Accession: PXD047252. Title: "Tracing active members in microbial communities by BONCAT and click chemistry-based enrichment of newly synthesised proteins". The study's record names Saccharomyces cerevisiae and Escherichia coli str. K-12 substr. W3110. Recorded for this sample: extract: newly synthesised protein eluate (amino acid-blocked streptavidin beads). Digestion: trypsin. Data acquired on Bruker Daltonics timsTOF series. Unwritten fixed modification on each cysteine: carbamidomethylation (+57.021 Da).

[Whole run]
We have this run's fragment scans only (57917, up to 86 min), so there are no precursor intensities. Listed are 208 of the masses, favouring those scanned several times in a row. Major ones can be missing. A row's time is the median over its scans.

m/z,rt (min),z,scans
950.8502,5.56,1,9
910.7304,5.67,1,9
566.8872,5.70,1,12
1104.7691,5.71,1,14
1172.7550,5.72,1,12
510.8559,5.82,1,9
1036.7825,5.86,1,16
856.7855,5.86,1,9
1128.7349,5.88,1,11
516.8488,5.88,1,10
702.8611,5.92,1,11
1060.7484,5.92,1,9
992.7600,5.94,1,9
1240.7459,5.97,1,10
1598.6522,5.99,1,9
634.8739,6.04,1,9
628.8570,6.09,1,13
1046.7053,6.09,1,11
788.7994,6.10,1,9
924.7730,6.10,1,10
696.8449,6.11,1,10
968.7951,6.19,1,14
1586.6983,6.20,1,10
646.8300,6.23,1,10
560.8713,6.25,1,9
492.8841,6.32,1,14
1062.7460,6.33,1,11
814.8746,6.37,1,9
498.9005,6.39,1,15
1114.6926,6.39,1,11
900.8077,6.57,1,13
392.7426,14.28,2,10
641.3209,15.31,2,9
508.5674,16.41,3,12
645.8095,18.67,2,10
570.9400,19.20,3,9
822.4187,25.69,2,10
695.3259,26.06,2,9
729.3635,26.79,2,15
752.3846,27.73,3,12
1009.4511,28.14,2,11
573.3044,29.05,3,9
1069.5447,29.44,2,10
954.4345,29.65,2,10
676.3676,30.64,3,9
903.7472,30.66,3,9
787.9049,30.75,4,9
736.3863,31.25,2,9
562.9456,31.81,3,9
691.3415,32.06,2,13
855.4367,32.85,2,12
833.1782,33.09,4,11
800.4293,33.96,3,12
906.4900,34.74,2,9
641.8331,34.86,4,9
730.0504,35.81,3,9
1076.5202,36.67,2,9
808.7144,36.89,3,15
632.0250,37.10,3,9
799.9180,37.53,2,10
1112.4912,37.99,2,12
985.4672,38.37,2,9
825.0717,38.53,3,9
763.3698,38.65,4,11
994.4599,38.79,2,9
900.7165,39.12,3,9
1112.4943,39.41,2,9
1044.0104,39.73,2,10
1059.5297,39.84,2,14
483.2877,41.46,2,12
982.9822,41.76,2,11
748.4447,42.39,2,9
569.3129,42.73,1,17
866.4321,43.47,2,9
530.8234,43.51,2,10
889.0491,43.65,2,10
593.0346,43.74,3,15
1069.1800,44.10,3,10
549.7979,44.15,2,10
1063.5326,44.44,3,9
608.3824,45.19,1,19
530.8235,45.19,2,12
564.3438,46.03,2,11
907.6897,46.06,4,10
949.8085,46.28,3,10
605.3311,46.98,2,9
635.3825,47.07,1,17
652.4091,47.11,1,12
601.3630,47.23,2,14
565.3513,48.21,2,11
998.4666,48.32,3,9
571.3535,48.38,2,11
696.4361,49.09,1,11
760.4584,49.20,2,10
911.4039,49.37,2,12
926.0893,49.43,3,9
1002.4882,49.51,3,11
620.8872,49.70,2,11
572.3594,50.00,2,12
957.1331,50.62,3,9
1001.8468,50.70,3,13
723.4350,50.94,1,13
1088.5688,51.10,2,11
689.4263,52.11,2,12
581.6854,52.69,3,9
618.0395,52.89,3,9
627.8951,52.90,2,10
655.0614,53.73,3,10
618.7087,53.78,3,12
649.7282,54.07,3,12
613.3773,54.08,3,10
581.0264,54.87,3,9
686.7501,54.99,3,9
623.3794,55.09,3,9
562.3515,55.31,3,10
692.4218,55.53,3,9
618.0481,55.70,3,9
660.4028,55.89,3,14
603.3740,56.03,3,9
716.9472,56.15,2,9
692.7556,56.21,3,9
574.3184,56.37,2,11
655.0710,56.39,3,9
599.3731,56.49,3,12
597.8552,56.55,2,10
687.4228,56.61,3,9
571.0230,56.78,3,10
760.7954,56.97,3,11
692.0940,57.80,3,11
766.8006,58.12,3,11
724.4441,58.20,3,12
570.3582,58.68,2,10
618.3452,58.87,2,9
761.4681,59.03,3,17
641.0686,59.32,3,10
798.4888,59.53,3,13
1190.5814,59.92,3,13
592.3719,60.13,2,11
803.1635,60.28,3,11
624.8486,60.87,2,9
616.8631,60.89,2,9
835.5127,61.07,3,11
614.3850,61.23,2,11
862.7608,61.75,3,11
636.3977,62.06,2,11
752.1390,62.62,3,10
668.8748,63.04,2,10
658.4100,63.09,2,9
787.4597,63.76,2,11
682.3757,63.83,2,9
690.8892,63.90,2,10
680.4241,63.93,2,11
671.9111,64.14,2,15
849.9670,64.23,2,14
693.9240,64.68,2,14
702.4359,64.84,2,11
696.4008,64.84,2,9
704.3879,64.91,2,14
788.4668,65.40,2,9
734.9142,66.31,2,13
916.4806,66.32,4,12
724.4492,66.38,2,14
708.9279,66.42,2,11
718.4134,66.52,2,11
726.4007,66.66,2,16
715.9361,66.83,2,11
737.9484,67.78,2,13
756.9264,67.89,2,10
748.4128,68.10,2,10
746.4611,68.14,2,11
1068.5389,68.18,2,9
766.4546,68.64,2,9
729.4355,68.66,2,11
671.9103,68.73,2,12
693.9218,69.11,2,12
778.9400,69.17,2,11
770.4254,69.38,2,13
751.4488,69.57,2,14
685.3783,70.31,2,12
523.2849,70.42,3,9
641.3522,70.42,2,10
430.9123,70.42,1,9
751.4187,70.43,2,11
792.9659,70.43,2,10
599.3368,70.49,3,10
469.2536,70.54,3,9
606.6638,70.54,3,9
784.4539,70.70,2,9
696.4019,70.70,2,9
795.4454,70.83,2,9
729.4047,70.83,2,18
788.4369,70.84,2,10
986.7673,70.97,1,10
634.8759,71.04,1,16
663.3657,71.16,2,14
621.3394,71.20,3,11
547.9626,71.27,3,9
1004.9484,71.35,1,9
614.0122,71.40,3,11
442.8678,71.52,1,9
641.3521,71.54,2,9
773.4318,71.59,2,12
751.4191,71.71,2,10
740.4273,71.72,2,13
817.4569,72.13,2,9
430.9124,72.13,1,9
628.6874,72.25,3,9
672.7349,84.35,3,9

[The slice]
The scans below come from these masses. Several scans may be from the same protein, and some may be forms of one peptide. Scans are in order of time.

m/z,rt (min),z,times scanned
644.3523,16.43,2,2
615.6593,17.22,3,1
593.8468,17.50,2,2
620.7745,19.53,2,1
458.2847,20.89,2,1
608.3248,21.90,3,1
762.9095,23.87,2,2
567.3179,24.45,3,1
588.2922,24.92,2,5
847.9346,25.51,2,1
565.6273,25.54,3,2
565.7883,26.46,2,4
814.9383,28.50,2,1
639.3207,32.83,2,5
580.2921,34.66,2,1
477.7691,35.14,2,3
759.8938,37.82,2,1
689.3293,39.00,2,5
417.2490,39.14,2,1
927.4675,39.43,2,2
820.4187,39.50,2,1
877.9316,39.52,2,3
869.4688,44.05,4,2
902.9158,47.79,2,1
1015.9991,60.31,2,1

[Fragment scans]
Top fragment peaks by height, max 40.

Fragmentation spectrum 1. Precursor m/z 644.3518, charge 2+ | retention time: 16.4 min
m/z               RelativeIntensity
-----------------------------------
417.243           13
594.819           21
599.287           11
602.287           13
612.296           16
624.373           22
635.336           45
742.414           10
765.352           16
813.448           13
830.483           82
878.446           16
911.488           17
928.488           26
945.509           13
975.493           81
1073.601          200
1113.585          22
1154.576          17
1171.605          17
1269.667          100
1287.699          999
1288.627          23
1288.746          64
Fragment ions: 417.243 y3, 830.483 y7, 945.509 y8, 1073.601 y9, 594.819 y10++, 1113.585 b10, 742.414 y6-NH3, 813.448 y7-NH3, 928.488 y8-NH3, 1171.605 y10-NH3, 1287.699 precursor
Likeliest peptide: VDKDAVSRLER
Estimated probability: 99%

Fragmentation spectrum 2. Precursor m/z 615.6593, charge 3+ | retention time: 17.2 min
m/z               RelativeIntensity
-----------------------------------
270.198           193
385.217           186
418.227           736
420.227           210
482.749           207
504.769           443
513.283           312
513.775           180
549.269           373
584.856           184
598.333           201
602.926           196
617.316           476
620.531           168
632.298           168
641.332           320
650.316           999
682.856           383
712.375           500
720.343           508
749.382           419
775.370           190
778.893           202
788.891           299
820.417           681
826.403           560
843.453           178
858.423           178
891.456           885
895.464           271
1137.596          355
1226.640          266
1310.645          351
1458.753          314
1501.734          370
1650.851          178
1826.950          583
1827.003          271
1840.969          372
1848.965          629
Fragment ions: 418.227 y4, 549.269 y5, 650.316 y6, 749.382 y7, 820.417 y8, 891.456 y9, 385.217 b3, 641.332 b6, 712.375 b7, 826.403 b8, 513.283 b10++, 598.333 b12++, 632.298 y6-H2O, 504.769 b10-NH3++
Likeliest peptide: IRN[Deamidated]GQAANKAAVTMPSSK
Estimated probability: 98%

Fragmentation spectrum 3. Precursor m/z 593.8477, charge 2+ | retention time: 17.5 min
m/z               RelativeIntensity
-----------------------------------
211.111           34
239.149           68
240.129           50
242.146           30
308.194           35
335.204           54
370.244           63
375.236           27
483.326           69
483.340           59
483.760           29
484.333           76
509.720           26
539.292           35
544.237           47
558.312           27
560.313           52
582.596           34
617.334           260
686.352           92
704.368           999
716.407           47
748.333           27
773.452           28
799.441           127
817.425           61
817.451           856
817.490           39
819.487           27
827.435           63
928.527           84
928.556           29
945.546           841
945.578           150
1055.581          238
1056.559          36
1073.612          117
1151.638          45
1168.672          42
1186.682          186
Fragment ions: 375.236 y3, 560.313 y5, 617.334 y6, 704.368 y7, 817.451 y8, 945.546 y9, 1073.612 y10, 242.146 b2, 370.244 b3, 483.326 b4, 686.352 y7-H2O, 799.441 y8-H2O, 928.527 y9-NH3, 1186.682 precursor
Likeliest peptide: IQKISGANLSR
Estimated probability: 99%

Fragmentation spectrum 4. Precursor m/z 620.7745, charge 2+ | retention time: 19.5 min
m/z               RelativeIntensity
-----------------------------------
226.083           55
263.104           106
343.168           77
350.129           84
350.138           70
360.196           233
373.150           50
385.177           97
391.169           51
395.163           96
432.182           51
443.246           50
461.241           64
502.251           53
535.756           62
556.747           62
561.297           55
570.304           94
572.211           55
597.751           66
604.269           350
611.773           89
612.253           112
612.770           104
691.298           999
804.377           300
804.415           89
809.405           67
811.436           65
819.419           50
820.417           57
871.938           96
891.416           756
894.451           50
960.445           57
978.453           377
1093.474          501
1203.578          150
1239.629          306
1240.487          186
Fragment ions: 360.196 y3, 604.269 y5, 691.298 y6, 804.377 y7, 891.416 y8, 978.453 y9, 1093.474 y10, 263.104 b2, 350.138 b3, 343.168 y3-NH3, 960.445 y9-H2O, 611.773 precursor-H2O++, 612.253 precursor-NH3++
Likeliest peptide: FN[Deamidated]SSLSEDGQR
Estimated probability: 99%

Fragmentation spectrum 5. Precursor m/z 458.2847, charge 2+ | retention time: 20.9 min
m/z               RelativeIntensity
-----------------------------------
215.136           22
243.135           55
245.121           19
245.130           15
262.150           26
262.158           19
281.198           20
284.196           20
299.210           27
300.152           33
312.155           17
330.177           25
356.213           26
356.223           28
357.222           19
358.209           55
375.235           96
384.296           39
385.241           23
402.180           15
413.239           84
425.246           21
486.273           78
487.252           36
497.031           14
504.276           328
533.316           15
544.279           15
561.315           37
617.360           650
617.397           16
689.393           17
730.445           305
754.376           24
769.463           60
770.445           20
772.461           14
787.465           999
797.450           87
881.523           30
Fragment ions: 262.150 y2, 375.235 y3, 504.276 y4, 617.360 y5, 730.445 y6, 787.465 y7, 299.210 b3, 245.121 y2-NH3, 357.222 y3-H2O, 358.209 y3-NH3, 487.252 y4-NH3, 770.445 y7-NH3, 281.198 b3-H2O, 215.136 int IE-CO, 243.135 int IE, 284.196 int GII, 413.239 int GIIE
Likeliest peptide: KGIIELSR
Estimated probability: 99%

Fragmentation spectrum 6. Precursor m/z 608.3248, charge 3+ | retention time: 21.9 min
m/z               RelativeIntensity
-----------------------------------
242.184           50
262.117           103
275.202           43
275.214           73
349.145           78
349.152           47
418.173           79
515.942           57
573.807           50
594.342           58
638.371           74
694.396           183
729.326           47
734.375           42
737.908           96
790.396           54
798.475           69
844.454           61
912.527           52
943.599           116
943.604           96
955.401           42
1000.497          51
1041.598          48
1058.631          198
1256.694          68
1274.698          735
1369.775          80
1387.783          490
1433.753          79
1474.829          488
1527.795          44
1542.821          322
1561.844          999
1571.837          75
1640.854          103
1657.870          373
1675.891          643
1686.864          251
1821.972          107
Fragment ions: 943.604 y8, 1058.631 y9, 594.342 y10++, 1274.698 y11, 1387.783 y12, 694.396 y12++, 1474.829 y13, 737.908 y13++, 1561.844 y14, 1675.891 y15, 262.117 b2, 349.152 b3, 1041.598 y9-NH3, 1256.694 y11-H2O, 1369.775 y12-H2O, 1657.870 y15-H2O, 418.173 b4-H2O, 242.184 int LK
Likeliest peptide: FNSSLSEDGQRLTLKK
Estimated probability: 99%

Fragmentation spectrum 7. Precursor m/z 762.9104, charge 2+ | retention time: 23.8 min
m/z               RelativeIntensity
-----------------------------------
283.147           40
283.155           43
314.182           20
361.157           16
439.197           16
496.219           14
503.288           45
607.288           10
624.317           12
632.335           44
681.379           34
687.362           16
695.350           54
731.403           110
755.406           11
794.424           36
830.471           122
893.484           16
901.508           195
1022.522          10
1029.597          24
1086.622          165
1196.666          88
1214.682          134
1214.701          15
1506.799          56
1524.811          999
Fragment ions: 503.288 y4, 632.335 y5, 731.403 y6, 830.471 y7, 901.508 y8, 1029.597 y9, 1086.622 y10, 1214.682 y11, 681.379 y12++, 439.197 b3, 496.219 b4, 624.317 b5, 695.350 b6, 794.424 b7, 893.484 b8, 1022.522 b9, 1196.666 y11-H2O, 607.288 b5-NH3, 283.147 a2, 1524.811 precursor, 314.182 int QGK
Likeliest peptide: YFQGKAVVESIQR
Estimated probability: 99%

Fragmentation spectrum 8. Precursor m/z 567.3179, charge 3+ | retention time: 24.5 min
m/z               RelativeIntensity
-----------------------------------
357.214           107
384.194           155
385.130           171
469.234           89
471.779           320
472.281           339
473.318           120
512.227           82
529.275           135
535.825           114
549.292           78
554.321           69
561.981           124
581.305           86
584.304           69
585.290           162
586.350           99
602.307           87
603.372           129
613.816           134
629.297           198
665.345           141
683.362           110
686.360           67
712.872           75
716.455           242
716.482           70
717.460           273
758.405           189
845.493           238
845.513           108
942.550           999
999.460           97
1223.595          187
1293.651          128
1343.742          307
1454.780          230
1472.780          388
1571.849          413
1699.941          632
Fragment ions: 603.372 y5, 716.455 y6, 845.493 y7, 942.550 y8, 471.779 y8++, 535.825 y9++, 586.350 y10++, 1343.742 y12, 1472.780 y13, 1571.849 y14, 357.214 b3, 758.405 b7, 549.292 b10++, 613.816 b11++, 1454.780 y13-H2O, 1699.941 precursor, 683.362 int PELELT, 472.281 y8++ M+1
Likeliest peptide: KVEGDTKPELELTLK
Estimated probability: 99%

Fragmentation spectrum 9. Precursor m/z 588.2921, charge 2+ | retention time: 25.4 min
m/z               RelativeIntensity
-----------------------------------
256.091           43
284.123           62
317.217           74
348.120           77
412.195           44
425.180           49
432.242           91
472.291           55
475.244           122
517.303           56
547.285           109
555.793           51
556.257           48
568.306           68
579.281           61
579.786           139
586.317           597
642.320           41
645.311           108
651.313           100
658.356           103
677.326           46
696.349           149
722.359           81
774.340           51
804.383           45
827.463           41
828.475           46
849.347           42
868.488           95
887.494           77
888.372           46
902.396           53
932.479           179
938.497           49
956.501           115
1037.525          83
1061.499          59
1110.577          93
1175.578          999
Fragment ions: 651.313 y5, 722.359 y6, 932.479 y8, 472.291 y4-CH4SO, 658.356 y6-CH4SO, 868.488 y8-CH4SO, 579.281 precursor-H2O++, 579.786 precursor-NH3++, 1175.578 precursor
Likeliest peptide: QDPIADM[Oxidation]LTR
Estimated probability: 55%

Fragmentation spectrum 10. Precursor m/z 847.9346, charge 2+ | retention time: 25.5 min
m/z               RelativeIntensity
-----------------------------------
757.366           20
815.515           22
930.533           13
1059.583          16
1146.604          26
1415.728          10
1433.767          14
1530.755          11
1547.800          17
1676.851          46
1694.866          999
Against scan 6, the neutral mass is about 128.10 Da lighter. Moved by the same mass: that scan's y8 to 815.515 (y7 here), y9 to 930.533 (y8 here), y11 to 1146.604 (y10 here), y14 to 1433.767 (y13 here), y15 to 1547.800 (y14 here).
Fragment ions: 815.515 y7, 930.533 y8, 1059.583 y9, 1146.604 y10, 1433.767 y13, 1547.800 y14, 1415.728 y13-H2O, 1530.755 b14-H2O, 1694.866 precursor
Likeliest peptide: FNSSLSEDGQRLTLK
Estimated probability: 90%

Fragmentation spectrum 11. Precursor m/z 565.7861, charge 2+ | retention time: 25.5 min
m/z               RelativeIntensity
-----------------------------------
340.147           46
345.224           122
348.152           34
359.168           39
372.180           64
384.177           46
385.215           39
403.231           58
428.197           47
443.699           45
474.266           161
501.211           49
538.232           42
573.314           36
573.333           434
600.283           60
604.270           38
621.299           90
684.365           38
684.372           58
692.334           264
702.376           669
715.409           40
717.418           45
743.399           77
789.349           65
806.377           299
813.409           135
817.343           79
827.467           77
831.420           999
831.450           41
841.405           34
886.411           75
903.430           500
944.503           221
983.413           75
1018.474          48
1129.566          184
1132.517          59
Fragment ions: 345.224 y3, 474.266 y4, 573.333 y5, 702.376 y6, 831.420 y7, 944.503 y8, 684.365 y6-H2O, 813.409 y7-H2O
Likeliest peptide: GEIEEVELGR
Estimated probability: 99%

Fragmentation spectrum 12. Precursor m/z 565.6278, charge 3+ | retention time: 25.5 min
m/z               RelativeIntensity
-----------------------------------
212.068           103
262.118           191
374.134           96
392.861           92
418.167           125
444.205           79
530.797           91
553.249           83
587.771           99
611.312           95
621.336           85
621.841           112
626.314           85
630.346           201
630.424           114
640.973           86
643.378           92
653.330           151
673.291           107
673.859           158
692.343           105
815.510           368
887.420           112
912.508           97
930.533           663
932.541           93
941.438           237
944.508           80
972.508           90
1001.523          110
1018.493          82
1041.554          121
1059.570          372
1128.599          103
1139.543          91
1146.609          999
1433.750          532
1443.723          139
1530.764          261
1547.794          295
Same neutral mass as scan 10, in a different charge state and at about the same time. Recurring here: that scan's y7, y8, y9, y10, y13 and y14.
Fragment ions: 630.424 y5, 815.510 y7, 930.533 y8, 1059.570 y9, 1146.609 y10, 630.346 y11++, 673.859 y12++, 1433.750 y13, 1547.794 y14, 262.118 b2, 912.508 y8-H2O, 1041.554 y9-H2O, 1128.599 y10-H2O, 621.336 y11-H2O++, 621.841 y11-NH3++, 418.167 b4-H2O, 1530.764 b14-H2O
Likeliest peptide: FNSSLSEDGQRLTLK
Estimated probability: 99%

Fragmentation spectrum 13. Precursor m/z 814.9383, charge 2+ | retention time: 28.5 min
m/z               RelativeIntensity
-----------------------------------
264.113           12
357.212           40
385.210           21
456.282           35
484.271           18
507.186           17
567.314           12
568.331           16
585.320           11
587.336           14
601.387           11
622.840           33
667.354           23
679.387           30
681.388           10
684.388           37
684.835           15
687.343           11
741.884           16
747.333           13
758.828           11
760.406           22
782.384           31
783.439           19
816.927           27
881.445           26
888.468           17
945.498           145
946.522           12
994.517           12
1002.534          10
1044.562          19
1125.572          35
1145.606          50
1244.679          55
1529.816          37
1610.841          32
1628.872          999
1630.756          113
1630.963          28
Fragment ions: 760.406 y6, 888.468 y7, 945.498 y8, 1044.562 y9, 1145.606 y10, 1244.679 y11, 622.840 y11++, 679.387 y12++, 1529.816 y14, 385.210 b4, 484.271 b5, 585.320 b6, 684.388 b7, 741.884 b14++, 567.314 b6-H2O, 357.212 a4, 456.282 a5, 1628.872 precursor
Likeliest peptide: VGDIVTVGQCRPISK
Estimated probability: 99%

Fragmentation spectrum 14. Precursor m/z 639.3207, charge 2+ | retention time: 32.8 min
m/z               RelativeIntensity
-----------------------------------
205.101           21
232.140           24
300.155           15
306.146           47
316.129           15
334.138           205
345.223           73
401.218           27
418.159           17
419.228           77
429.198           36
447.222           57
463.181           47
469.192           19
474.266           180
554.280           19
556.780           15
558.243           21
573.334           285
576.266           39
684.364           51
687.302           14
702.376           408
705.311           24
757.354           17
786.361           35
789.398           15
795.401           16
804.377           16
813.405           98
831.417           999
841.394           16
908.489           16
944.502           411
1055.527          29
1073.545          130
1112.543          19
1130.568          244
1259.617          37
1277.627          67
Compared with scan 11, the neutral mass is about 147.07 Da heavier. The peaks in common include scan 11's y3, y4, y5, y6, y7 and y8.
Fragment ions: 232.140 y2, 345.223 y3, 474.266 y4, 573.334 y5, 702.376 y6, 831.417 y7, 944.502 y8, 1073.545 y9, 1130.568 y10, 334.138 b3, 447.222 b4, 576.266 b5, 705.311 b6, 804.377 b7, 684.364 y6-H2O, 813.405 y7-H2O, 1055.527 y9-H2O, 1112.543 y10-H2O, 556.780 y10-H2O++, 316.129 b3-H2O, 687.302 b6-H2O, 786.361 b7-H2O, 306.146 a3, 419.228 a4, 1277.627 precursor, 300.155 int GEI, 429.198 int GEIE
Likeliest peptide: FGEIEEVELGR
Estimated probability: 99%

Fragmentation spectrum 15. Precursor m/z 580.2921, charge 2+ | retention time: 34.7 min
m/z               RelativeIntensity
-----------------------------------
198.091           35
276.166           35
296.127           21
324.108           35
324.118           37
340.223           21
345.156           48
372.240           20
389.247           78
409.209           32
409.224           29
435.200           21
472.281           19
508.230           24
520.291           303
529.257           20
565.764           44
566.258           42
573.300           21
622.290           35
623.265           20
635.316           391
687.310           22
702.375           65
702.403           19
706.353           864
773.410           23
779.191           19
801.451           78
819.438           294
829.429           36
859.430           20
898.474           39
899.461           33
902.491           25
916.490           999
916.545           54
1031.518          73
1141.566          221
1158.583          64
Fragment ions: 276.166 y2, 389.247 y3, 520.291 y4, 635.316 y5, 706.353 y6, 819.438 y7, 916.490 y8, 1031.518 y9, 898.474 y8-H2O, 899.461 y8-NH3, 324.118 b3-NH3, 623.265 b6-NH3
Likeliest peptide: QDPIADMLTR
Estimated probability: 99%

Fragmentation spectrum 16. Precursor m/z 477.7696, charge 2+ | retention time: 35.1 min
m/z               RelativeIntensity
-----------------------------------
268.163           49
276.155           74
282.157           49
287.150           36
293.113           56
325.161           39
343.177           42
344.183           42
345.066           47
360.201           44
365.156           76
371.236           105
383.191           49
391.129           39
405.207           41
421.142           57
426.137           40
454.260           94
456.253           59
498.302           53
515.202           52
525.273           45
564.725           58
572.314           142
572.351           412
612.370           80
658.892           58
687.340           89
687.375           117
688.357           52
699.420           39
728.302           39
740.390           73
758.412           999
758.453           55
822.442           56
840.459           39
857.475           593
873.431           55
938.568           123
Fragment ions: 360.201 y3, 572.351 y5, 687.375 y6, 758.412 y7, 857.475 y8, 268.163 b3, 383.191 b4, 343.177 y3-NH3, 456.253 y4-NH3, 740.390 y7-H2O, 840.459 y8-NH3
Likeliest peptide: PVADVLQGR
Estimated probability: 99%

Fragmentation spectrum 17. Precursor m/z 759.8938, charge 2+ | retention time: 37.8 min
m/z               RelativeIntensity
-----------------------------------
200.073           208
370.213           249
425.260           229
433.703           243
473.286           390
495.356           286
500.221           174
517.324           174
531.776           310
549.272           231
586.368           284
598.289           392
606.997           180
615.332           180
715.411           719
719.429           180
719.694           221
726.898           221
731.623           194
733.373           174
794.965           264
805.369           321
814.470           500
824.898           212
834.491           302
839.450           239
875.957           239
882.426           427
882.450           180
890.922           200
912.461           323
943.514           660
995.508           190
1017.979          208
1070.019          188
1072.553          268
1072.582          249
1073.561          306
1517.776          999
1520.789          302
Against scan 14, this peptide measures about 241.15 Da heavier. Moved by the same mass: scan 14's y2 to 473.286 (y4 here), y3 to 586.368 (y5 here), y4 to 715.411 (y6 here), y5 to 814.470 (y7 here), y6 to 943.514 (y8 here).
Fragment ions: 473.286 y4, 586.368 y5, 715.411 y6, 814.470 y7, 943.514 y8, 1072.553 y9, 1073.561 y9 M+1
Likeliest peptide: FGEIEEVELGRIQ
Estimated probability: 99%

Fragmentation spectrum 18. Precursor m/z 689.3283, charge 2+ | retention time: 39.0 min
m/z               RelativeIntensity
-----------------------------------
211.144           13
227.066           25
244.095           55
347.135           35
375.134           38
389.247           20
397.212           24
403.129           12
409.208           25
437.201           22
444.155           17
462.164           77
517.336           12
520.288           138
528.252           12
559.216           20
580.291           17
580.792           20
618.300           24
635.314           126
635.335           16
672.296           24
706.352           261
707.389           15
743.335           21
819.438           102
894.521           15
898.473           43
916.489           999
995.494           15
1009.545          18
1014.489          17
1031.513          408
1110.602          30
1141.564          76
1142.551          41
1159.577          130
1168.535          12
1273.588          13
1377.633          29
Compared with scan 15, this peptide measures about 218.07 Da heavier. The peaks in common include scan 15's y3, y4, y5, y6, y7, y8 and y9.
Fragment ions: 389.247 y3, 520.288 y4, 635.314 y5, 706.352 y6, 819.438 y7, 916.489 y8, 1031.513 y9, 1159.577 y10, 580.291 y10++, 347.135 b3, 462.164 b4, 559.216 b5, 672.296 b6, 743.335 b7, 898.473 y8-H2O, 1014.489 y9-NH3, 1141.564 y10-H2O, 1142.551 y10-NH3, 1273.588 y11-NH3, 444.155 b4-H2O, 211.144 int PI, 375.134 int MQD, 580.792 y10++ M+1
Likeliest peptide: SMQDPIADMLTR
Estimated probability: 99%

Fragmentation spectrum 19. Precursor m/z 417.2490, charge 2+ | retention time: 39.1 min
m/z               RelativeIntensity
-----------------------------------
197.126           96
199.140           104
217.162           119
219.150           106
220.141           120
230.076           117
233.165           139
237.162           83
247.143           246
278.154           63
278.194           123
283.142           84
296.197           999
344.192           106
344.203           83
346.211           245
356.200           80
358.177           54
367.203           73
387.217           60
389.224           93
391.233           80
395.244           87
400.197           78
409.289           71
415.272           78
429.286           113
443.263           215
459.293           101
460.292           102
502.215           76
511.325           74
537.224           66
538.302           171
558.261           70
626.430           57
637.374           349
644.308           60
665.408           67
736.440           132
Fragment ions: 278.154 y2, 391.233 y3, 538.302 y4, 637.374 y5, 736.440 y6, 197.126 b2, 296.197 b3, 443.263 b4, 219.150 int VF-CO, 247.143 int VF, 346.211 int VVF, 459.293 int VVFI
Likeliest peptide: PVVFIMK
Estimated probability: 98%

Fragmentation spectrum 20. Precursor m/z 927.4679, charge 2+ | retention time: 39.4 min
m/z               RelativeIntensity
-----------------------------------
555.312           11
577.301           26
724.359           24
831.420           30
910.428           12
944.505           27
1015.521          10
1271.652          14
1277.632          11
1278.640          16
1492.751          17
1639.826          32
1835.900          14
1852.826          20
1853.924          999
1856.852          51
Compared with scan 14, this peptide measures about 576.29 Da heavier. Recurring here: that scan's y7 and y8. Shifted by that mass: that scan's b3 to 910.428 (b8 here).
Fragment ions: 831.420 y7, 944.505 y8, 1277.632 y11, 1492.751 y13, 1639.826 y14, 577.301 b5, 724.359 b6, 910.428 b8, 1853.924 precursor, 1278.640 y11 M+1
Likeliest peptide: VDFSKFGEIEEVELGR
Estimated probability: 90%

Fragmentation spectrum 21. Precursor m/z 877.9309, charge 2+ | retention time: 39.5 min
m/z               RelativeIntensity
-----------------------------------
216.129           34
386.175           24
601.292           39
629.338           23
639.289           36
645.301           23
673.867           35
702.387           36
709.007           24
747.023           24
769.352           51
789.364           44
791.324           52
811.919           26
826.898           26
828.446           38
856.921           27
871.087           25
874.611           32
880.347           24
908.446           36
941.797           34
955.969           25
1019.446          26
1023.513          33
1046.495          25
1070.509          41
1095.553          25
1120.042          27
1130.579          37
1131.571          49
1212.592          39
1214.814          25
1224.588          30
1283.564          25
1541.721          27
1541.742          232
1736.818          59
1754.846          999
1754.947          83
Fragment ions: 702.387 y6, 1130.579 y10, 811.919 y14-NH3++
Likeliest peptide: DFSKFGEIEEVELGR
Estimated probability: 50%

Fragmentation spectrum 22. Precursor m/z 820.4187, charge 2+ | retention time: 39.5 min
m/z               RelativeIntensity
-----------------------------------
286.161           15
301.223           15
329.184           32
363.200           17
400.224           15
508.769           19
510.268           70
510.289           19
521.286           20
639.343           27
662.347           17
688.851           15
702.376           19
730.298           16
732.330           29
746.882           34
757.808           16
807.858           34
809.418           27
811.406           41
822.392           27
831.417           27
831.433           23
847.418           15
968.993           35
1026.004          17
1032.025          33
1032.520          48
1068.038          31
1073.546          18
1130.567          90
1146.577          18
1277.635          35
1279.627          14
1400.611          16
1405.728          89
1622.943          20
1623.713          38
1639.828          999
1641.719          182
Against scan 20, this peptide measures about 214.10 Da lighter. Recurring here: that scan's y7 and y11. Moved by the same mass: scan 20's b5 to 363.200 (b3 here), b6 to 510.268 (b4 here).
Fragment ions: 702.376 y6, 831.417 y7, 1073.546 y9, 1130.567 y10, 1277.635 y11, 1405.728 y12, 746.882 y13++, 363.200 b3, 510.268 b4, 809.418 b7, 811.406 precursor-H2O++, 1639.828 precursor
Likeliest peptide: FSKFGEIEEVELGR
Estimated probability: 99%

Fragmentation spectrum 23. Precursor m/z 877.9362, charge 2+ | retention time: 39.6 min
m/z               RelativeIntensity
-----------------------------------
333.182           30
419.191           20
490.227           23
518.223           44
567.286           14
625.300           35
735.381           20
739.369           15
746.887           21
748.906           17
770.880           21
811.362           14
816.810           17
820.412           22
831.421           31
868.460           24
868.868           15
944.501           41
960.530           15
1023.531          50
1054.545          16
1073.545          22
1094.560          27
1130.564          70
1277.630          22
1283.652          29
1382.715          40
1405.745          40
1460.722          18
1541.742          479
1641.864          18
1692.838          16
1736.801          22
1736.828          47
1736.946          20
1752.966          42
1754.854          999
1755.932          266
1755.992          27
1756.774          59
Against scan 20, the neutral mass is about 99.06 Da lighter. The peaks in common include scan 20's y7, y8 and y11. Shifted by that mass: that scan's b6 to 625.300 (b5 here), b8 to 811.362 (b7 here).
Fragment ions: 831.421 y7, 944.501 y8, 1073.545 y9, 1130.564 y10, 1277.630 y11, 1405.745 y12, 746.887 y13++, 820.412 y14++, 625.300 b5, 811.362 b7, 1754.854 precursor
Likeliest peptide: DFSKFGEIEEVELGR
Estimated probability: 90%

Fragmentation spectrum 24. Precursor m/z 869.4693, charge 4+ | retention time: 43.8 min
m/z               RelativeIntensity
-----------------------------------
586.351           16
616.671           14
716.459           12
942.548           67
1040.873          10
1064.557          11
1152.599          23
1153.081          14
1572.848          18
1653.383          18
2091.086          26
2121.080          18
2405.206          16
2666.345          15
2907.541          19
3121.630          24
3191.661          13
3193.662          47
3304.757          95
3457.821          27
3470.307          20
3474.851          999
Against scan 8, this peptide measures about 1774.92 Da heavier. Recurring here: that scan's y6, y8 and y10++.
Fragment ions: 716.459 y6, 942.548 y8, 586.351 y10++, 2091.086 y18, 2666.345 y23, 2907.541 y25, 1040.873 y27+++, 3191.661 y28, 1064.557 y28+++, 3304.757 y29, 1152.599 b21++, 2405.206 b22, 3474.851 precursor
Likeliest peptide: VAIANVLKEEGFIEDFKVEGDTKPELELTLK
Estimated probability: 90%

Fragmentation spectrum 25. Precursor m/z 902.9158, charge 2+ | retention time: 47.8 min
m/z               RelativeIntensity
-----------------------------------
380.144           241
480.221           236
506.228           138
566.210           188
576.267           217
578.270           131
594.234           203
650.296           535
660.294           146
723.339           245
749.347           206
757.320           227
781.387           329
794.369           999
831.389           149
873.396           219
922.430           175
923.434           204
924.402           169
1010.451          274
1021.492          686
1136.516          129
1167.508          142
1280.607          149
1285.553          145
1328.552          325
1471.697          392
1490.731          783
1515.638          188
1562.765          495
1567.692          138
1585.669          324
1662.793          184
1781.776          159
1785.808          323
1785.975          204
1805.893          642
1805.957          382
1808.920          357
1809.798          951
Fragment ions: 576.267 b5, 723.339 b6, 794.369 b7, 922.430 b8, 1021.492 b9, 1136.516 b10, 1515.638 b13, 380.144 int DYT, 923.434 b8 M+1
Likeliest peptide: FIEADFAQVDYTDAVT
Estimated probability: 90%

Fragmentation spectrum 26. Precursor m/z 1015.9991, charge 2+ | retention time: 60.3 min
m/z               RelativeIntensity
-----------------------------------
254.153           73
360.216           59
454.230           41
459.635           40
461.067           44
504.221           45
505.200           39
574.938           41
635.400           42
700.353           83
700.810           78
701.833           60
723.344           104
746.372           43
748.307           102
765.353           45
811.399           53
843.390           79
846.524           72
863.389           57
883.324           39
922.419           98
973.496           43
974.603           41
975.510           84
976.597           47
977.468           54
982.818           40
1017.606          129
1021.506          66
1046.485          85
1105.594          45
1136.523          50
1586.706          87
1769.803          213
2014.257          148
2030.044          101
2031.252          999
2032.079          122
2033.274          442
Compared with scan 25, this peptide measures about 226.17 Da heavier. The peaks in common include that scan's b6, b8, b9 and b10.
Fragment ions: 723.344 b6, 922.419 b8, 1021.506 b9, 1136.523 b10, 1586.706 b14, 1769.803 b16-NH3
Likeliest peptide: FIEADFAQVDYTDAVTIL
Estimated probability: 80%

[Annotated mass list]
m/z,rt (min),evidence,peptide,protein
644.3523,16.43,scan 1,VDKDAVSRLER,asnS
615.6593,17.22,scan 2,IRN[Deamidated]GQAANKAAVTMPSSK,rpsH
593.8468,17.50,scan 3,IQKISGANLSR,aceF
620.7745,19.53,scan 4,FN[Deamidated]SSLSEDGQR,aceF
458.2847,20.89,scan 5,KGIIELSR,aceF
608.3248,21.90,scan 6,FNSSLSEDGQRLTLKK,aceF
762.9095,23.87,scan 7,YFQGKAVVESIQR,rpsH
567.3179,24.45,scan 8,KVEGDTKPELELTLK,rpsH
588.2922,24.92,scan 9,QDPIADM[Oxidation]LTR (uncertain),"rpsH, if the peptide is right"
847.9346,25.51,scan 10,FNSSLSEDGQRLTLK,aceF
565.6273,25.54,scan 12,FNSSLSEDGQRLTLK,aceF
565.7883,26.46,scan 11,GEIEEVELGR,aceF
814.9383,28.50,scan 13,VGDIVTVGQCRPISK,RPS11A
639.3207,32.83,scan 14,FGEIEEVELGR,aceF
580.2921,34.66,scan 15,QDPIADMLTR,rpsH
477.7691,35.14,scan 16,PVADVLQGR,asnS
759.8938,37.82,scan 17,FGEIEEVELGRIQ,aceF
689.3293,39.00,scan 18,SMQDPIADMLTR,rpsH
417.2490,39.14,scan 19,PVVFIMK,aceF
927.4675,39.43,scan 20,VDFSKFGEIEEVELGR,aceF
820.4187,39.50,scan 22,FSKFGEIEEVELGR,aceF
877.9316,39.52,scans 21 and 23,DFSKFGEIEEVELGR,aceF
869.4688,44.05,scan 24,VAIANVLKEEGFIEDFKVEGDTKPELELTLK,rpsH
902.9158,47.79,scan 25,FIEADFAQVDYTDAVT,asnS
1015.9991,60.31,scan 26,FIEADFAQVDYTDAVTIL (uncertain),"asnS, if the peptide is right"

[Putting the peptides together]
- Scans 1, 16 and 25: 3 peptides of Asparagine--tRNA ligase (asnS, P0A8M0). These scans cover residues 5-13 and 292-318 of its 466 residues. Scan 26 may belong here too.
- Scans 2, 7, 8, 15, 18 and 24: 6 peptides of Small ribosomal subunit protein uS8 (rpsH, P0A7W9). These scans cover residues 2-31 and 34-77 of its 130 residues. Scan 9 may belong here too.
- Scans 3, 4, 5, 6, 10, 11, 12, 14, 17, 19, 20, 22 and 23: 12 peptides of Dihydrolipoyllysine-residue acetyltransferase component of pyruvate dehydrogenase complex (aceF, P06959). These scans cover residues 392-418, 459-465, 477-492 and 517-524 of its 630 residues. Scan 21 may belong here too.